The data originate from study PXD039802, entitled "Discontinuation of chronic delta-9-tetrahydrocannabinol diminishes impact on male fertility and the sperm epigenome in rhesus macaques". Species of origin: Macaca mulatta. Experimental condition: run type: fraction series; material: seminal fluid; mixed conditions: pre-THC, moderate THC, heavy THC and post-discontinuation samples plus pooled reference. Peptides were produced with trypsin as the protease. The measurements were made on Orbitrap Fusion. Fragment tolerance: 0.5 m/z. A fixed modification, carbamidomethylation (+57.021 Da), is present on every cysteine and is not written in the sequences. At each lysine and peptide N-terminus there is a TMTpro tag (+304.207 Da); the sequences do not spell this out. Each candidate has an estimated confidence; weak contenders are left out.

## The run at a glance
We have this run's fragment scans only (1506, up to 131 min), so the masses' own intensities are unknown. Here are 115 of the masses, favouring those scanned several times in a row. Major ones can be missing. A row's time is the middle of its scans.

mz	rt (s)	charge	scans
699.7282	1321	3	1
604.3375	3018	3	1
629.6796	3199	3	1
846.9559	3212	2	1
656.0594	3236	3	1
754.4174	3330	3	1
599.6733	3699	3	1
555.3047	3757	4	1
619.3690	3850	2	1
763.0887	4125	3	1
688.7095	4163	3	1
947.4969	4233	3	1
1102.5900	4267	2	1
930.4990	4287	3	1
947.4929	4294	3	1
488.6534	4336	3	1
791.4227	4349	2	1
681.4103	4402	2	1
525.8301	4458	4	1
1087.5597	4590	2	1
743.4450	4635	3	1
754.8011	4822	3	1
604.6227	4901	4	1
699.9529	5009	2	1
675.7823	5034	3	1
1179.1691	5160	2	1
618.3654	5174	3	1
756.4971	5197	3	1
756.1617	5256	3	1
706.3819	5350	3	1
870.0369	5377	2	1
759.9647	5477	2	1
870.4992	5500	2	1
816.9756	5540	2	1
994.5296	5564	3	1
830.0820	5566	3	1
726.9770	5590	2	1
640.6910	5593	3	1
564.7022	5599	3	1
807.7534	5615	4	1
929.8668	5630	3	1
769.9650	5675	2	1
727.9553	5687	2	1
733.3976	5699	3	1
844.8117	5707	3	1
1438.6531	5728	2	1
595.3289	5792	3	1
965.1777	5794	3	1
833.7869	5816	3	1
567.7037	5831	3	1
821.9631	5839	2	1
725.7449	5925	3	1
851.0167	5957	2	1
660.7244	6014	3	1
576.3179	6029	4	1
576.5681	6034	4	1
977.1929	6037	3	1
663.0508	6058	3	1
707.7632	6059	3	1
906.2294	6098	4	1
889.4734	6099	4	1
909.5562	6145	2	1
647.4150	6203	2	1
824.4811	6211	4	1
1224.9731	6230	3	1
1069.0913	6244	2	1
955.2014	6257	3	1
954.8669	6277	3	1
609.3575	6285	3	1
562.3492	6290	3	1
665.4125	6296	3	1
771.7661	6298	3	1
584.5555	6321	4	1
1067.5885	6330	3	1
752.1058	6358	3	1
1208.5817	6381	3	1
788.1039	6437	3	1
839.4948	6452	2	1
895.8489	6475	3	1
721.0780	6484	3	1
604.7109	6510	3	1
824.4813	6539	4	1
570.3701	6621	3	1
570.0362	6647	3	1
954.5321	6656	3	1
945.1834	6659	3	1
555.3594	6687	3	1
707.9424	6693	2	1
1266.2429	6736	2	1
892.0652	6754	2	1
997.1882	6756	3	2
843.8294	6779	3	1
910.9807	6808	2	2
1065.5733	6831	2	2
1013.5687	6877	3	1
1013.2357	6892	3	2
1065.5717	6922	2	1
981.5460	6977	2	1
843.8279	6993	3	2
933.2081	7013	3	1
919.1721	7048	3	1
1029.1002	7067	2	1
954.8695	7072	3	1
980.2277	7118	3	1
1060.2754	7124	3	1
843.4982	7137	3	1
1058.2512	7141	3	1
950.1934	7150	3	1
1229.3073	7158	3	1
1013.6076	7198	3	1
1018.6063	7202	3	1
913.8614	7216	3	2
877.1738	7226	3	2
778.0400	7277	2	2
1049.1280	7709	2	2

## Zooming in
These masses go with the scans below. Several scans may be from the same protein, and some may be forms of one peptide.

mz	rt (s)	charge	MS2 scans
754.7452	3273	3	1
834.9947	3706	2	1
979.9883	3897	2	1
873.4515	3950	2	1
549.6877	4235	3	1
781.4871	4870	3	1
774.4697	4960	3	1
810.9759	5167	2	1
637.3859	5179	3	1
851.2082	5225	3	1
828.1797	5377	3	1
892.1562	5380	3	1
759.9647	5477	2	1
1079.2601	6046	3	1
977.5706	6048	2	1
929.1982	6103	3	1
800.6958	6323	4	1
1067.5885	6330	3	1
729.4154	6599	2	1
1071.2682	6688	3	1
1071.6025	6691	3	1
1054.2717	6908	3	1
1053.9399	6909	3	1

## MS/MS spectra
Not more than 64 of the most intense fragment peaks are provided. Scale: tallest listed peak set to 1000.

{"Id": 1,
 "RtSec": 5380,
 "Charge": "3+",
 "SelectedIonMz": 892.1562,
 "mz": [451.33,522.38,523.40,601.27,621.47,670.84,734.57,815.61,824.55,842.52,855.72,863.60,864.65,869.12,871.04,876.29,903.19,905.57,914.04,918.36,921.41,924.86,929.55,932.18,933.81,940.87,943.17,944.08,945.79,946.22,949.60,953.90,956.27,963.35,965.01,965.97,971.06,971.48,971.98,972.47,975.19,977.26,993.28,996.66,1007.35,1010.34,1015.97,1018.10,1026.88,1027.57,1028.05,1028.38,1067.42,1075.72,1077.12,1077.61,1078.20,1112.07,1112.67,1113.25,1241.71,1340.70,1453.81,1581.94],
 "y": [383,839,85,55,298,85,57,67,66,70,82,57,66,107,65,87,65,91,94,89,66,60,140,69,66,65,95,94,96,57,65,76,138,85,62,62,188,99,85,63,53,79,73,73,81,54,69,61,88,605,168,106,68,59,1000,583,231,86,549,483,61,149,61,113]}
Fragment ions:
* 451.33 = y1
* 522.38 = y2
* 523.40 = y2 isotope
* 621.47 = y3
* 670.84 = b10²⁺
* 734.57 = y4
* 863.60 = y5
* 1027.57 = b16²⁺
* 1075.72 = y7-H2O
* 1077.12 = b17²⁺
* 1112.67 = b18²⁺
* 1241.71 = b9
* 1340.70 = b10
* 1453.81 = b11
* 1581.94 = b12
Interpretation: TQGGSQTNYVLQTEELVAK 99%

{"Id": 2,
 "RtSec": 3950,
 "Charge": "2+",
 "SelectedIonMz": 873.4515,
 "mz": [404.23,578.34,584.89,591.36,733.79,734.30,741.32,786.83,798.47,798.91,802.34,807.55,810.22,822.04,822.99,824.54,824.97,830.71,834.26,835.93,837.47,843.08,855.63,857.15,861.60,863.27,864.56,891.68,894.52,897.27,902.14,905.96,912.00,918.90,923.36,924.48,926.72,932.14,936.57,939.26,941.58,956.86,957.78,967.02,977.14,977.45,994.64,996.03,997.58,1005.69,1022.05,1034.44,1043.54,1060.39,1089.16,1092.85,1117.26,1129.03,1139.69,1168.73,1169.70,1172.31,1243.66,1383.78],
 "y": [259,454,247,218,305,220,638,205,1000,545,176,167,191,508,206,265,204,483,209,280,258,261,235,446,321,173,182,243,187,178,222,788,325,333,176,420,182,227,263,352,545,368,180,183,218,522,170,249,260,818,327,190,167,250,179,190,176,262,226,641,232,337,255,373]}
Fragment ions:
* 404.23 = b1
* 578.34 = y5
* 741.32 = y6
* 837.47 = y7-NH3
* 941.58 = y8
* 1005.69 = b7
* 1168.73 = b8
* 1169.70 = b8 isotope
* 1243.66 = y11
* 1383.78 = b10
Interpretation: VVSQSSIYSQTEN 99%

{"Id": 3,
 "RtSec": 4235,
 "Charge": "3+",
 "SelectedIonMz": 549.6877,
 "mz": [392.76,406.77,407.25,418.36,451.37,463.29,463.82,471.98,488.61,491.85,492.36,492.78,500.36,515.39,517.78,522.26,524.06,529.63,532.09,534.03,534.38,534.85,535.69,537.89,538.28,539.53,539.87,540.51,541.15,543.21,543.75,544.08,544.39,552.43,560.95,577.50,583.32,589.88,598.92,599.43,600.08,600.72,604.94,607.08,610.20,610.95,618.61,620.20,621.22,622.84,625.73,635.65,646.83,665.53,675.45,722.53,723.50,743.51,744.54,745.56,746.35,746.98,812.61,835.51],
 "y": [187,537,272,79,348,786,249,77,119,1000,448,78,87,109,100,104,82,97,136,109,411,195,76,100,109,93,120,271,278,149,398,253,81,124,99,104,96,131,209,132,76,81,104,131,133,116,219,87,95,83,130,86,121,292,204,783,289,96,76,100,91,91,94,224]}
Fragment ions:
* 406.77 = b5²⁺
* 418.36 = y5²⁺
* 451.37 = y1
* 463.29 = b6²⁺
* 491.85 = b7²⁺
* 515.39 = y7²⁺
* 534.38 = y2-H2O
* 543.75 = p-H2O³⁺
* 552.43 = y2
* 598.92 = b9²⁺
* 665.53 = y3
* 675.45 = b4
* 722.53 = y4
* 723.50 = y4 isotope
* 812.61 = b5
* 835.51 = y5
Interpretation: TVLGHLGITK 99%

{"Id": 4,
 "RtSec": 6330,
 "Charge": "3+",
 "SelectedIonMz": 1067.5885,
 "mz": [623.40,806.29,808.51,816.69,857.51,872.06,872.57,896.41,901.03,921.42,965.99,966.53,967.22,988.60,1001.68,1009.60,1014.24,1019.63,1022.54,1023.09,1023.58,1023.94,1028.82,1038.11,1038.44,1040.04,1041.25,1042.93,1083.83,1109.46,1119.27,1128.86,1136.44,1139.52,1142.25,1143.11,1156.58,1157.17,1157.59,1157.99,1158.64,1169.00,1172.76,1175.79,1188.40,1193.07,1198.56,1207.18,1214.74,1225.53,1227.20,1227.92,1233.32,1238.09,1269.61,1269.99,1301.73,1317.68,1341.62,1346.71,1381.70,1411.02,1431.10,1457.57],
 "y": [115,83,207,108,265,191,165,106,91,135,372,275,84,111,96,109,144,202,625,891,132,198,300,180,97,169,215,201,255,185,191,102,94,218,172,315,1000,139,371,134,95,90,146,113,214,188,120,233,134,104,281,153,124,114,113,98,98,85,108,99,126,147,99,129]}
Fragment ions:
* 623.40 = y3
* 808.51 = b8²⁺
* 857.51 = y5 or y13²⁺
* 872.57 = b9²⁺
* 901.03 = b10²⁺
* 966.53 = b11²⁺
* 988.60 = y6
* 1023.09 = b12²⁺
* 1139.52 = y8-NH3
* 1156.58 = y8
* 1172.76 = b15²⁺
* 1175.79 = b5-H2O
* 1269.61 = y9
* 1457.57 = y11
Interpretation: KEN(deam)VIFFQQGMLPAMSFDGK 30%; or KENVIFFQQGMLPAMSFDGK with an M+1 precursor 20%; or KENVIFFQ(deam)QGMLPAMSFDGK 20%; or other 30%

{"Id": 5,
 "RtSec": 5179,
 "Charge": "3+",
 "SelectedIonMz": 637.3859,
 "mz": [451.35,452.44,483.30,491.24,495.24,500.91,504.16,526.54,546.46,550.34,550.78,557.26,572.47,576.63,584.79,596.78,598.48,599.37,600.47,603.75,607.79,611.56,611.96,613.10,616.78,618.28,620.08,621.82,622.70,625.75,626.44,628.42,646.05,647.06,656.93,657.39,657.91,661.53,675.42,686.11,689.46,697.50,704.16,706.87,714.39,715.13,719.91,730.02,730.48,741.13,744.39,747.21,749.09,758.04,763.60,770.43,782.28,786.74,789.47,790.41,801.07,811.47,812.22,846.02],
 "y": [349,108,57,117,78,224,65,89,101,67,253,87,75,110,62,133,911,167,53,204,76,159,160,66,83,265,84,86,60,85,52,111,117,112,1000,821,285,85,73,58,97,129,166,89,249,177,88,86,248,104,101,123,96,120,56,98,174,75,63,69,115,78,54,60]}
Fragment ions:
* 451.35 = y1
* 452.44 = y1 isotope
* 500.91 = b8²⁺
* 546.46 = b3
* 550.34 = b9²⁺
* 598.48 = y2
* 656.93 = b11²⁺
* 697.50 = y3
* 730.48 = b12²⁺
* 811.47 = y4
Interpretation: GSPAVNVAVNVFK 99%

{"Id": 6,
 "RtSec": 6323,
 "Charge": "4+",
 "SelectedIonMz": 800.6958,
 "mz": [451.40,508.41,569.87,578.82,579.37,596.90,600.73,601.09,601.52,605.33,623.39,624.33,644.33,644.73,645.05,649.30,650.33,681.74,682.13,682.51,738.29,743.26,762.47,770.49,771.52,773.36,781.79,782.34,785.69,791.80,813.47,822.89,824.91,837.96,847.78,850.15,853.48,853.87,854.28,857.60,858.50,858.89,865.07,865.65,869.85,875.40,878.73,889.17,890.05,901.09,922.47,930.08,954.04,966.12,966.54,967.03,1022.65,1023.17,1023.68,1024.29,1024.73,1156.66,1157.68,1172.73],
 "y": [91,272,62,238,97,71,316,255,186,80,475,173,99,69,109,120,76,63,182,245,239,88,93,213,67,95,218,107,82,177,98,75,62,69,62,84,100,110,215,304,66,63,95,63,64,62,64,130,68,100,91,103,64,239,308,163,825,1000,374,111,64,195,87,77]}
Fragment ions:
* 451.40 = y1
* 508.41 = y2
* 578.82 = y8²⁺
* 596.90 = b5²⁺
* 605.33 = y3-H2O
* 623.39 = y3
* 624.33 = y3 isotope
* 770.49 = y4
* 771.52 = y4 isotope
* 857.60 = y5 or y13²⁺
* 966.12 = b11²⁺
* 1022.65 = b12²⁺
* 1156.66 = y8
* 1157.68 = y8 isotope
Interpretation: KENVIFFQQGMLPAMSFDGK 90%

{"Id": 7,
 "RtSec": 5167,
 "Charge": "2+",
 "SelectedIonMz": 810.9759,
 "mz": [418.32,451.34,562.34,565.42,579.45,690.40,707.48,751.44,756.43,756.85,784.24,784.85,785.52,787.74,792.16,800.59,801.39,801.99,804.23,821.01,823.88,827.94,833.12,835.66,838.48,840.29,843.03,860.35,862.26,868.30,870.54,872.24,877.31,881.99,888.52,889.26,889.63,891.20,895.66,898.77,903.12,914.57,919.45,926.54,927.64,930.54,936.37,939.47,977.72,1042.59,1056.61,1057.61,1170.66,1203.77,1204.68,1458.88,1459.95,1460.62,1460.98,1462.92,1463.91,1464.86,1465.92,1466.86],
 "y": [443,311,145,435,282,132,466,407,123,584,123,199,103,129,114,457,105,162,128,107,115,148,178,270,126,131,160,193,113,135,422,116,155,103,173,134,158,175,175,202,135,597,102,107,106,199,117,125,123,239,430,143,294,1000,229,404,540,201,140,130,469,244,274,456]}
Fragment ions:
* 418.32 = b1
* 451.34 = y1
* 565.42 = b2
* 579.45 = y2
* 707.48 = y3
* 751.44 = b3
* 801.99 = p-H2O²⁺
* 870.54 = y4
* 914.57 = b4
* 1042.59 = b5
* 1056.61 = y5
* 1057.61 = y5 isotope
* 1170.66 = b6
* 1203.77 = y6
* 1204.68 = y6 isotope
Interpretation: IFWYQQK 50%; or LFWYQQK 50%
Mass alone cannot separate the I and L versions.

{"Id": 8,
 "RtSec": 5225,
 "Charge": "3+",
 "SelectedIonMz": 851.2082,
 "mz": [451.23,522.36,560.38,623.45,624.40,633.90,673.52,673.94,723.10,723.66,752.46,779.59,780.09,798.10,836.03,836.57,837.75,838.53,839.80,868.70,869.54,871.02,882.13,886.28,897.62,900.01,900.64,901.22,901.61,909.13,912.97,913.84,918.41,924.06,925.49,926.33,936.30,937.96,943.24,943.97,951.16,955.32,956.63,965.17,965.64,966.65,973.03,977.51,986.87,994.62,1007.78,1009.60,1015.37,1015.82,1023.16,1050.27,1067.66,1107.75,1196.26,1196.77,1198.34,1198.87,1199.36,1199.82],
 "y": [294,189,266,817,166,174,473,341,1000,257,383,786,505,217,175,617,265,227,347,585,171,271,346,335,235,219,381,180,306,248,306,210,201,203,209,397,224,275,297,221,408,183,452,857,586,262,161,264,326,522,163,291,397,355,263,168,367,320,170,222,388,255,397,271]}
Fragment ions:
* 451.23 = y1
* 522.36 = y2
* 560.38 = b5²⁺
* 623.45 = y3
* 624.40 = y3 isotope
* 673.52 = b7²⁺
* 723.10 = b8²⁺
* 752.46 = y4
* 779.59 = b9²⁺
* 836.57 = b10²⁺
* 900.64 = b11²⁺
* 965.17 = b12²⁺
* 977.51 = y6-NH3
* 994.62 = y6
* 1015.82 = b13²⁺
* 1067.66 = y14²⁺
* 1107.75 = y7
Interpretation: ITKPALLVLNQETAK 99%

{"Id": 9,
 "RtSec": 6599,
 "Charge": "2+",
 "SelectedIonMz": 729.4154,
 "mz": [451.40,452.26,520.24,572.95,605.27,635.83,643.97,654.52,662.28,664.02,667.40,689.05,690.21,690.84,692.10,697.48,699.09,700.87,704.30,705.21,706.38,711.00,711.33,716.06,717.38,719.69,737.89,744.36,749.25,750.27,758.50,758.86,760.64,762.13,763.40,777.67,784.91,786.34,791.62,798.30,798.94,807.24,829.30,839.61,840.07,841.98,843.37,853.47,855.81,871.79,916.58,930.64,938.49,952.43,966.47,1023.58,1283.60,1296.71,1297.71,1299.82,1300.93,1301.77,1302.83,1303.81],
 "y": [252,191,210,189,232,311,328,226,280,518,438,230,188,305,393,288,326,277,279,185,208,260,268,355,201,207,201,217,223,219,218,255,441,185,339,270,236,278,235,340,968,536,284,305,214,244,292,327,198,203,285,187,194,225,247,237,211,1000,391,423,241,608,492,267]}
Fragment ions:
* 520.24 = b2
* 605.27 = y5
* 667.40 = b3
* 791.62 = y6
* 853.47 = b4
* 938.49 = y7
* 966.47 = b5
* 1023.58 = b6
* 1283.60 = b8
Interpretation: TNFWIGLFR 90%

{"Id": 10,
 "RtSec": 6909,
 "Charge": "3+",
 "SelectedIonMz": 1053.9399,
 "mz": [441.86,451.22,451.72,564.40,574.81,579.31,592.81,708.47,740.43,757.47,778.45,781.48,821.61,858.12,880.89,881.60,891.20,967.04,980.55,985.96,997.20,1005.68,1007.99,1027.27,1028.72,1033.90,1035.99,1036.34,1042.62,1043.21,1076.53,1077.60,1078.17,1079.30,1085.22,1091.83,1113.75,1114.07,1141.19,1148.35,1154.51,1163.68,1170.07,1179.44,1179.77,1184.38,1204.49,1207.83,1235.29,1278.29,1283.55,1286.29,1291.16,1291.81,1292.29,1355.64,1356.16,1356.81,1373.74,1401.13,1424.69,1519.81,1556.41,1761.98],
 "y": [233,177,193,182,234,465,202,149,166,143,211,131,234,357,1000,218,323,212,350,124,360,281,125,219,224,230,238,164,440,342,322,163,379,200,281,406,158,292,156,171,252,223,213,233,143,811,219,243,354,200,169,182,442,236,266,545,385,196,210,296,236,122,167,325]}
Fragment ions:
* 451.22 = y1
* 579.31 = y2
* 757.47 = y11²⁺
* 880.89 = b12²⁺
* 985.96 = b14²⁺
* 1005.68 = y6
* 1042.62 = b15²⁺
* 1076.53 = y7
* 1077.60 = y7 isotope
* 1078.17 = b16²⁺
* 1114.07 = b17²⁺
* 1170.07 = b18²⁺ or y18-H2O²⁺
* 1179.44 = y18²⁺
* 1291.16 = b20²⁺
* 1355.64 = b21²⁺
* 1519.81 = b10
Interpretation: HVVYPTAWM(ox)NQLPLLAAIEIQK 98%

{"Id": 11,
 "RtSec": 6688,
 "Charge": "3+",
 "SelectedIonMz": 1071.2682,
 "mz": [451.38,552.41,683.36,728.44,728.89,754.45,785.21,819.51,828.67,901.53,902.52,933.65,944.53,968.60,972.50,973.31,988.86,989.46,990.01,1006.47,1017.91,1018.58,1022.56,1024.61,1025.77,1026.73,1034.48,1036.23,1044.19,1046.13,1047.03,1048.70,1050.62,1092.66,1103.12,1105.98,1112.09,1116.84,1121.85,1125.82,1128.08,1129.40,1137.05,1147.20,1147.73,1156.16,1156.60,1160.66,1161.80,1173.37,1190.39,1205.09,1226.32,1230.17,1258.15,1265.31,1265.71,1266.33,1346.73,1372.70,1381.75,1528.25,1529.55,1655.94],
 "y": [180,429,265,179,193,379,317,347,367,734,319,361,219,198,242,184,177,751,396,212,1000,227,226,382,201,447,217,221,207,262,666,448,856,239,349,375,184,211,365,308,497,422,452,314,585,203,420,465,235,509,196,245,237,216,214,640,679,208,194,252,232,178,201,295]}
Fragment ions:
* 451.38 = y1
* 552.41 = y2
* 683.36 = y3
* 728.89 = b7²⁺
* 754.45 = y4
* 785.21 = b8²⁺
* 828.67 = b9²⁺
* 901.53 = y5
* 902.52 = y5 isotope
* 933.65 = b11²⁺
* 972.50 = y6
* 973.31 = y6 isotope
* 1026.73 = b13²⁺
* 1112.09 = b15-NH3²⁺ or b15-H2O²⁺
* 1156.60 = b16²⁺
* 1160.66 = y8
* 1161.80 = y8 isotope
* 1230.17 = b17²⁺
* 1265.31 = b18²⁺
* 1346.73 = y10
* 1372.70 = b20-NH3²⁺ or b20-H2O²⁺
* 1655.94 = b9
Interpretation: NDKDNIFLSPLSVSTAFAMTK 99%

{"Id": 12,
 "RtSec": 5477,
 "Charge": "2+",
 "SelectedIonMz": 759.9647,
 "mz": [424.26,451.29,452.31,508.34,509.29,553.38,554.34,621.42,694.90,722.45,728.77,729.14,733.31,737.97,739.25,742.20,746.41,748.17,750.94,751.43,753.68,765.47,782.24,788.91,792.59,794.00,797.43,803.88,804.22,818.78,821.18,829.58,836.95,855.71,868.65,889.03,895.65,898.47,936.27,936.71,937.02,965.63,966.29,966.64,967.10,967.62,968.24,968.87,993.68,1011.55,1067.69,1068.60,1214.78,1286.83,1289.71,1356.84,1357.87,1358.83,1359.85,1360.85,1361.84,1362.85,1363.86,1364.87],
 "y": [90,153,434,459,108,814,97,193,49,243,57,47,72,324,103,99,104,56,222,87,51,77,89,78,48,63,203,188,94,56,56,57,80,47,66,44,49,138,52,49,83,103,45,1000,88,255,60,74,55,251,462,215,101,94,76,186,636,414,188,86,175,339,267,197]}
Fragment ions:
* 424.26 = a1
* 451.29 = y1
* 452.31 = b1
* 508.34 = y2
* 509.29 = y2 isotope
* 553.38 = b2
* 554.34 = b2 isotope
* 621.42 = y3
* 722.45 = y4
* 750.94 = p-H2O²⁺
* 797.43 = b4
* 898.47 = b5
* 966.64 = y6
* 993.68 = b6-H2O
* 1011.55 = b6
* 1067.69 = y7
Interpretation: FTPFTLGK 99%

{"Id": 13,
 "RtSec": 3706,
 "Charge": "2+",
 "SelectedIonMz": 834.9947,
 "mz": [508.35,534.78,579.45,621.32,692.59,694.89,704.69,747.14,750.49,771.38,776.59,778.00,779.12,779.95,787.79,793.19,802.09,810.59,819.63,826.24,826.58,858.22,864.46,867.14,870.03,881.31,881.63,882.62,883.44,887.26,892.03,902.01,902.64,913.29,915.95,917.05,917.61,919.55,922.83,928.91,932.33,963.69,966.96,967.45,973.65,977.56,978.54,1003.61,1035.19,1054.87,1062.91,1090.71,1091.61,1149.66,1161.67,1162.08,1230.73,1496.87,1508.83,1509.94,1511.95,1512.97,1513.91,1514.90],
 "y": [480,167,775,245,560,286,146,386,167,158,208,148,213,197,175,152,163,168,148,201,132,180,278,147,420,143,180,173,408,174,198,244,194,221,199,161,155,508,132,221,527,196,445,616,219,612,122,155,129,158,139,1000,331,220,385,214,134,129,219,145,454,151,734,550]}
Fragment ions:
* 508.35 = y2
* 579.45 = y3
* 621.32 = b3
* 692.59 = y4
* 750.49 = b4
* 826.24 = p-H2O²⁺
* 864.46 = b5
* 919.55 = y6
* 977.56 = b6
* 978.54 = b6 isotope
* 1090.71 = b7
* 1091.61 = b7 isotope
* 1149.66 = y8
* 1161.67 = b8
Interpretation: SQTENLIAGK 99%

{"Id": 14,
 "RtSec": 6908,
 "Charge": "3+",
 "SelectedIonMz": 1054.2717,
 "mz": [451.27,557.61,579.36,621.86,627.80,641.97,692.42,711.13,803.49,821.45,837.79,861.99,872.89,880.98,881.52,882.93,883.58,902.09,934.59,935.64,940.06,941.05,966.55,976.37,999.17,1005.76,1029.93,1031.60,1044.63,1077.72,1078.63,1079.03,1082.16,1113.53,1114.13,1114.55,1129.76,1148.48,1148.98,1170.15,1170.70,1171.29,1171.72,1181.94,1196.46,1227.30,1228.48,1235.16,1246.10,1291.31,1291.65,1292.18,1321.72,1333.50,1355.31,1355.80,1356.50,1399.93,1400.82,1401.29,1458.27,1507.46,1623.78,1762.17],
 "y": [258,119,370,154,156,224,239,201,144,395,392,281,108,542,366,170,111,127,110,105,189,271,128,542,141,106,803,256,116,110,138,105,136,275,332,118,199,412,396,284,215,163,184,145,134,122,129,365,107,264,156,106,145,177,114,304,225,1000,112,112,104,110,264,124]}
Fragment ions:
* 451.27 = y1
* 579.36 = y2
* 692.42 = y3
* 803.49 = b4 or y4-H2O
* 821.45 = y4
* 880.98 = b12²⁺
* 934.59 = y5
* 1044.63 = y15²⁺ or a7
* 1113.53 = b17²⁺
* 1170.15 = b18²⁺ or y18-H2O²⁺
* 1235.16 = b19²⁺
* 1291.31 = b20²⁺
* 1355.31 = b21²⁺
* 1399.93 = y10
* 1400.82 = y10 isotope
Interpretation: HVVYPTAWM(ox)NQLPLLAAIEIQK with an M+1 precursor 75%; or HVVYPTAWM(ox)N(deam)QLPLLAAIEIQK 10%; or other 15%
A deamidated peptide is hard to tell from a heavier isotope of the unmodified one.

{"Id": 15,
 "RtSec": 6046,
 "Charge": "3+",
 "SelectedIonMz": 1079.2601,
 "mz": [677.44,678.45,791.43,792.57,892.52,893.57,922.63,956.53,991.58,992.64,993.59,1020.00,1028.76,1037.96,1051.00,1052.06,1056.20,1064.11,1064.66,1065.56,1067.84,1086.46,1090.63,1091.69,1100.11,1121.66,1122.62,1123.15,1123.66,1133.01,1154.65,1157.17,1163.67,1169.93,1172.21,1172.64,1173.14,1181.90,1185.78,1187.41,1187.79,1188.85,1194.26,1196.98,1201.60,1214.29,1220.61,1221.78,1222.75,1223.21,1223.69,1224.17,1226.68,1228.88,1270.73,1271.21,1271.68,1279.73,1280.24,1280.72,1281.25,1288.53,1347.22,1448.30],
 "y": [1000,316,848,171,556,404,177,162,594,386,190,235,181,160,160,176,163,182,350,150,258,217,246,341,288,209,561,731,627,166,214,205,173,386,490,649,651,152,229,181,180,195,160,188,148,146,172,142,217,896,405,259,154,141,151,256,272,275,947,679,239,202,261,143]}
Fragment ions:
* 677.44 = y3
* 791.43 = y4
* 792.57 = y4 isotope
* 892.52 = y5
* 893.57 = y5 isotope
* 991.58 = y6
* 992.64 = y6 isotope
* 1028.76 = b16-H2O²⁺
* 1090.63 = y7
* 1122.62 = b18²⁺
* 1172.21 = b19²⁺
* 1173.14 = y19²⁺
* 1187.79 = b8
* 1222.75 = b20²⁺
* 1279.73 = b21²⁺
Interpretation: HYTIAALLSPYSYSTTAVVTNPKE with an M+1 precursor 85%; or other 15%

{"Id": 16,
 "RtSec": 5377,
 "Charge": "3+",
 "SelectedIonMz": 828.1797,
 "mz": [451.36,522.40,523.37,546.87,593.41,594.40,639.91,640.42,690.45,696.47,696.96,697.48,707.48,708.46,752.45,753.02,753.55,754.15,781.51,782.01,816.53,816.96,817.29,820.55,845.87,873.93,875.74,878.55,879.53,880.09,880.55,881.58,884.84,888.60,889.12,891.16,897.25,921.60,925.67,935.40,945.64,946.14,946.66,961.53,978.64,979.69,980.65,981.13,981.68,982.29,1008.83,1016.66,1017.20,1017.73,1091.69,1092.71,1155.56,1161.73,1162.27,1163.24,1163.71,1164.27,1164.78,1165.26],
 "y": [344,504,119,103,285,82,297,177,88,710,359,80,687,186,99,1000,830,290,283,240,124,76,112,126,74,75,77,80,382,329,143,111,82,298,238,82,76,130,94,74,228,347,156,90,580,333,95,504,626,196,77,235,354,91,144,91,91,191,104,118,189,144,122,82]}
Fragment ions:
* 451.36 = y1
* 522.40 = y2
* 523.37 = y2 isotope
* 593.41 = y3
* 594.40 = y3 isotope
* 639.91 = b6²⁺
* 690.45 = y4-NH3
* 707.48 = y4
* 708.46 = y4 isotope
* 752.45 = y12²⁺
* 781.51 = b9²⁺
* 820.55 = y5
* 873.93 = y14²⁺
* 888.60 = b11²⁺
* 921.60 = y6
* 945.64 = b12²⁺
* 978.64 = y7
* 981.13 = b13²⁺
* 1016.66 = b14²⁺
* 1091.69 = y8
Interpretation: KQNLGELIGTLNAAK 99%

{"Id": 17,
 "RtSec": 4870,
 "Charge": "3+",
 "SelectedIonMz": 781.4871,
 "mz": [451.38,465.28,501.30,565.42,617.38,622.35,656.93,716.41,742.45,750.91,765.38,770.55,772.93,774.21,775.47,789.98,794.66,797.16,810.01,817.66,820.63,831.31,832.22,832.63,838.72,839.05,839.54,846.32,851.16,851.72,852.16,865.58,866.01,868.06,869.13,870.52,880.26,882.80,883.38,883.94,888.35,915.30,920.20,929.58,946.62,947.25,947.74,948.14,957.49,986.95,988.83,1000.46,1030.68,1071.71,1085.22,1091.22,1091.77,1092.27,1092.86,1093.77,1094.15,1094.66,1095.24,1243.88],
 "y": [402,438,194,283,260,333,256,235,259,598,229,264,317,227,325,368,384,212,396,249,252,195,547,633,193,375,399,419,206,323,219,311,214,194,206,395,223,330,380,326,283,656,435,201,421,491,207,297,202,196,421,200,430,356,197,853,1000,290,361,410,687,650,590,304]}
Relative to scan 5, the neutral mass is about 432.30 Da heavier. Recurring here: that scan's b11²⁺ and y1. Shifted by that mass, divided by the ion's charge: scan 5's b12²⁺ to 946.62 (b13²⁺ here), y2 to 1030.68 (y3 here), y4 to 1243.88 (y5 here).
Fragment ions:
* 451.38 = y1
* 465.28 = b7²⁺
* 565.42 = y4²⁺
* 617.38 = b4
* 656.93 = b11²⁺
* 716.41 = b5
* 775.47 = p-H2O³⁺
* 865.58 = y2-H2O
* 883.38 = y2
* 929.58 = b7
* 946.62 = b13²⁺
* 1000.46 = b8
* 1030.68 = y3
* 1243.88 = y5
Interpretation: GSPAVNVAVNVFKK 90%

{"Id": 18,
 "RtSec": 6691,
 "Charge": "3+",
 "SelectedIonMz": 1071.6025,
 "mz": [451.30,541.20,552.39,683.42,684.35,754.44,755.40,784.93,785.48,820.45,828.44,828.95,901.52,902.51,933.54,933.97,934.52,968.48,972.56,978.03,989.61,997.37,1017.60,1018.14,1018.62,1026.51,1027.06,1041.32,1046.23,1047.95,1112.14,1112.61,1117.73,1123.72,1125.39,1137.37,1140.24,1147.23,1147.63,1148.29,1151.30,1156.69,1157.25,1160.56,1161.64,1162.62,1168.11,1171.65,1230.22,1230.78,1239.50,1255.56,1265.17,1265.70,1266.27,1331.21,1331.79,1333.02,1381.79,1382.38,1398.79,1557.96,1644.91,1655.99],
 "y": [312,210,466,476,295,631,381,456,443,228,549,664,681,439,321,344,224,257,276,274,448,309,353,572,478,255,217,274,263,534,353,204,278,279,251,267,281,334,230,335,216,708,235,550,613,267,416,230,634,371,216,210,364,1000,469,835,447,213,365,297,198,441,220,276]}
Relative to scan 11, this peptide measures about 1.00 Da heavier. Shared peaks include scan 11's b18²⁺, y1, y2, y3, y4, y5, y6 and y8.
Fragment ions:
* 451.30 = y1
* 541.20 = b4²⁺
* 552.39 = y2
* 683.42 = y3
* 754.44 = y4
* 755.40 = y4 isotope
* 785.48 = b8²⁺
* 828.95 = b9²⁺
* 901.52 = y5
* 902.51 = y5 isotope
* 933.97 = b11²⁺
* 968.48 = b12-H2O²⁺
* 972.56 = y6
* 978.03 = b12²⁺
* 1027.06 = b13²⁺
* 1112.61 = b15-NH3²⁺ or b15-H2O²⁺
* 1147.63 = b16-H2O²⁺
* 1156.69 = b16²⁺
* 1160.56 = y8
* 1230.22 = b17²⁺
* 1265.70 = b18²⁺
* 1331.21 = b19²⁺
* 1381.79 = b20²⁺
Interpretation: NDKDN(deam)IFLSPLSVSTAFAMTK 55%; or N(deam)DKDNIFLSPLSVSTAFAMTK 30%

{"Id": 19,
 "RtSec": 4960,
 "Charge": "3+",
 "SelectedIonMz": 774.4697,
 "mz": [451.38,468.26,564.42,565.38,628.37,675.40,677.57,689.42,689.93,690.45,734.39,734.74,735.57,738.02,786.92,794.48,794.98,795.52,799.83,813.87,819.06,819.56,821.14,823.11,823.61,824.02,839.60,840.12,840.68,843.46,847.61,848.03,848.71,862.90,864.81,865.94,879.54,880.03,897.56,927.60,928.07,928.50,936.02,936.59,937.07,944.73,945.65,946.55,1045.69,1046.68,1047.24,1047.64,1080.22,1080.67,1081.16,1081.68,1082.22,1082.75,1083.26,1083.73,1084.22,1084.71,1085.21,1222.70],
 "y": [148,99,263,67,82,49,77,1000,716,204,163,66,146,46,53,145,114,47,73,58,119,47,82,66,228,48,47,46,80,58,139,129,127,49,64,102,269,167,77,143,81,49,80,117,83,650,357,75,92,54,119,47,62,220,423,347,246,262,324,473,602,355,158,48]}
Fragment ions:
* 451.38 = y1
* 468.26 = b1
* 564.42 = y2
* 565.38 = y2 isotope
* 628.37 = b2
* 677.57 = y3
* 689.42 = b6²⁺ or y7²⁺
* 738.02 = b7²⁺
* 794.48 = b8²⁺
* 819.06 = y9²⁺
* 823.11 = b9²⁺
* 847.61 = y5
* 848.03 = y10²⁺
* 879.54 = b10²⁺
* 936.02 = b11²⁺
* 944.73 = y6
* 945.65 = y6 isotope
Interpretation: YCGPYKPLGILK 99%

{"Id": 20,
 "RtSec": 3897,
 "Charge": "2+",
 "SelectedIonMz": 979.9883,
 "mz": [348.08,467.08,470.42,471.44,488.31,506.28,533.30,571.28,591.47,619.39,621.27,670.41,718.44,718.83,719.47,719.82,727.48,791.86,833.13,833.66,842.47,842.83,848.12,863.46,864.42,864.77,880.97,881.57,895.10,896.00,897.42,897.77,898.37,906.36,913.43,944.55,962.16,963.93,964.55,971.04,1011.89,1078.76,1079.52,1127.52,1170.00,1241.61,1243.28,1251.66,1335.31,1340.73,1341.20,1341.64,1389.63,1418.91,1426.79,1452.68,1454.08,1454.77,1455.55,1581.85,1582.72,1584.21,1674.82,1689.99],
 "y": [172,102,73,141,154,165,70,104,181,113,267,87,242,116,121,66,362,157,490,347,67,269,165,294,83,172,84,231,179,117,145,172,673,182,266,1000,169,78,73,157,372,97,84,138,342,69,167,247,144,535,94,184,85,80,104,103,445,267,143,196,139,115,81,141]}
Relative to scan 1, this peptide measures about 715.48 Da lighter. Shared peaks include that scan's b9, b10, b11 and b12.
Fragment ions:
* 488.31 = y4-H2O
* 506.28 = y4
* 591.47 = b3
* 619.39 = y5
* 718.44 = y6 or b5-NH3
* 863.46 = b6
* 864.42 = b6 isotope
* 881.57 = y7
* 964.55 = b7
* 971.04 = p-H2O²⁺
* 1078.76 = b8
* 1241.61 = b9
* 1340.73 = b10
* 1454.08 = b11
* 1581.85 = b12
* 1582.72 = b12 isotope
Interpretation: TQGGSQTNYVLQTEE 99%

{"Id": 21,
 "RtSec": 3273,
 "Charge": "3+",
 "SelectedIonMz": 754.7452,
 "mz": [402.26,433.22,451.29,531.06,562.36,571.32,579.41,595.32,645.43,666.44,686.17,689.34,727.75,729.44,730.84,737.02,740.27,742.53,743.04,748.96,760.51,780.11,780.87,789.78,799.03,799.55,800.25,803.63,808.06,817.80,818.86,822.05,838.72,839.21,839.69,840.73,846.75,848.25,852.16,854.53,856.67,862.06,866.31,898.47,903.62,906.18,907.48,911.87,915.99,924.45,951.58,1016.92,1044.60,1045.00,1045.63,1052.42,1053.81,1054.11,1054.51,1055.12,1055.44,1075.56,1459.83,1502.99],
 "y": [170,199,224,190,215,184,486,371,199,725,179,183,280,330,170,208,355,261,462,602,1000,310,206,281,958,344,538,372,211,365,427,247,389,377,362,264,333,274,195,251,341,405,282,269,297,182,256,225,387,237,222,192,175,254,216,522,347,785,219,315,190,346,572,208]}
Fragment ions:
* 402.26 = y4²⁺
* 433.22 = b1
* 451.29 = y1
* 562.36 = y2-NH3
* 579.41 = y2
* 666.44 = y3
* 730.84 = b10²⁺
* 742.53 = b4-H2O
* 748.96 = p-H2O³⁺
* 760.51 = b4
* 799.03 = b11²⁺
* 803.63 = y4
* 1044.60 = y6-NH3
* 1459.83 = b10
Interpretation: QITIPSQEQ(deam)EHSQK 50%; or QITIPSQ(deam)EQEHSQK 45%
The fragments leave the site open.

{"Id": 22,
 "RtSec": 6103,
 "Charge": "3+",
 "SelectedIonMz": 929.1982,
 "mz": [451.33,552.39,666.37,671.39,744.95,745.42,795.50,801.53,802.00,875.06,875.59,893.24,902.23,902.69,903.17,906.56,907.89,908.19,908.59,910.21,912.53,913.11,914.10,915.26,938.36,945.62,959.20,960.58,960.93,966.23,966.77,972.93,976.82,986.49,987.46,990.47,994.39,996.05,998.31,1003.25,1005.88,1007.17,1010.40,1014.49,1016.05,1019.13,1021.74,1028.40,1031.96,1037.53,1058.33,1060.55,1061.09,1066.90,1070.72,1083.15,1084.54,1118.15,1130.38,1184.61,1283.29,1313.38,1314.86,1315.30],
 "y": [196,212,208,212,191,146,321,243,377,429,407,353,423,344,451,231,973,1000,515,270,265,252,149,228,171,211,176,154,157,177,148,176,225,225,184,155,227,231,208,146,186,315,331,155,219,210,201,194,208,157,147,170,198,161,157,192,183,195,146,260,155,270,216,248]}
Fragment ions:
* 451.33 = y1
* 552.39 = y2
* 666.37 = y3
* 671.39 = b6²⁺
* 744.95 = b7²⁺
* 795.50 = y4
* 801.53 = b8²⁺
* 875.06 = b9²⁺
* 906.56 = y5-H2O
* 996.05 = b11²⁺
* 1037.53 = y6
* 1060.55 = b12²⁺
* 1184.61 = y7
Interpretation: FNKPFVFLM(ox)IEQ(deam)NTK 95%

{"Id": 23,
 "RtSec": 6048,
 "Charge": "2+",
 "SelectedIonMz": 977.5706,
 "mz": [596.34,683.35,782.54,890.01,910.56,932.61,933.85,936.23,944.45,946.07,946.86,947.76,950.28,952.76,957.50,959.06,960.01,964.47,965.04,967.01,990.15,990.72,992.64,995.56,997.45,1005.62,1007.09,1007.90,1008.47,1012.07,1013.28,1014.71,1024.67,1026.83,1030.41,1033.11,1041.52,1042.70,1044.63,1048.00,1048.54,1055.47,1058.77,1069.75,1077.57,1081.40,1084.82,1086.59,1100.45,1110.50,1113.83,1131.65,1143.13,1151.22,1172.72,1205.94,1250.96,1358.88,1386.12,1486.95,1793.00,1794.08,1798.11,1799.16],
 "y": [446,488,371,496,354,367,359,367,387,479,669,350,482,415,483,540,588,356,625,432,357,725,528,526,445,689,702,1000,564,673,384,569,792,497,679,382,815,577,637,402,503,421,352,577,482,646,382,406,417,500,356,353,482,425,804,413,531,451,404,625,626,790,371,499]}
Fragment ions:
* 596.34 = b3
* 683.35 = b4
* 782.54 = b5
* 910.56 = b6
* 1044.63 = y10
* 1172.72 = y11
* 1358.88 = y13
* 1486.95 = y15
Interpretation: YGASVQGSVLSLSLLR 90%

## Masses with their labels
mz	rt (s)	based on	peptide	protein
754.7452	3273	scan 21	QITIPSQEQ(deam)EHSQK (site uncertain)	Semenogelin II (A0A5F8AN13)
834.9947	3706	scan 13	SQTENLIAGK	Semenogelin II (A0A5F8AN13)
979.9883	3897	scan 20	TQGGSQTNYVLQTEE	Semenogelin II (A0A5F8AN13)
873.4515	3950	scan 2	VVSQSSIYSQTEN	Semenogelin II (A0A5F8AN13)
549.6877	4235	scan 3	TVLGHLGITK	SERPINA1
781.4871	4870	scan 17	GSPAVNVAVNVFKK	TTR
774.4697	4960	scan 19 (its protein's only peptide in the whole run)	YCGPYKPLGILK	Aspartylglucosaminidase (G7MSC8) (rests on one peptide)
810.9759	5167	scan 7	IFWYQQK (I or L uncertain)	Ig-like domain-containing protein (A0A5F8AUP2)
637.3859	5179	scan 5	GSPAVNVAVNVFK	TTR
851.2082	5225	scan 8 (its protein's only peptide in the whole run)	ITKPALLVLNQETAK	CETP (rests on one peptide)
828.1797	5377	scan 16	KQNLGELIGTLNAAK	TPI1
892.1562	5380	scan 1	TQGGSQTNYVLQTEELVAK	Semenogelin II (A0A5F8AN13)
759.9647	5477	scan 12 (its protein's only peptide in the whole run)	FTPFTLGK	EFNA1 (rests on one peptide)
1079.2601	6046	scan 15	HYTIAALLSPYSYSTTAVVTNPKE with an M+1 precursor	TTR
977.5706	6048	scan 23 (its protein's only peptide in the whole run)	YGASVQGSVLSLSLLR	MAN2C1 (rests on one peptide)
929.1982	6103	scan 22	FNKPFVFLM(ox)IEQ(deam)NTK	SERPINA1
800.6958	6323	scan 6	KENVIFFQQGMLPAMSFDGK	UAP1
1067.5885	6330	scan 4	KEN(deam)VIFFQQGMLPAMSFDGK (only a guess)	UAP1, if the peptide is right
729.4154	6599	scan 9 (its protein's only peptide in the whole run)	TNFWIGLFR	MRC1 (rests on one peptide)
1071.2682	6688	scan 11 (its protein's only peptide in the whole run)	NDKDNIFLSPLSVSTAFAMTK	SERPINC1 (rests on one peptide)
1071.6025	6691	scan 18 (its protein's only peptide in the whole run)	NDKDN(deam)IFLSPLSVSTAFAMTK (uncertain)	SERPINC1 (rests on one peptide)
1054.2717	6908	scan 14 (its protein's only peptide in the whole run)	HVVYPTAWM(ox)NQLPLLAAIEIQK with an M+1 precursor (uncertain)	BTD (rests on one peptide)
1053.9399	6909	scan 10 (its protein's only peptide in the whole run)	HVVYPTAWM(ox)NQLPLLAAIEIQK	BTD (rests on one peptide)

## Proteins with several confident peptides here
- Scans 1, 2, 13, 20 and 21: 5 peptides of Semenogelin II (A0A5F8AN13). These scans cover residues 180-198, 323-336 and 662-679 of its 756 residues.
- Scans 3 and 22: 2 peptides of Alpha-1-antitrypsin (SERPINA1, F6U0C8). These scans cover residues 365-374 and 430-444 of its 458 residues.
- Scans 5, 15 and 17: 3 peptides of Transthyretin (TTR, A0A5F8AU90). These scans cover residues 44-57 and 126-149 of its 149 residues.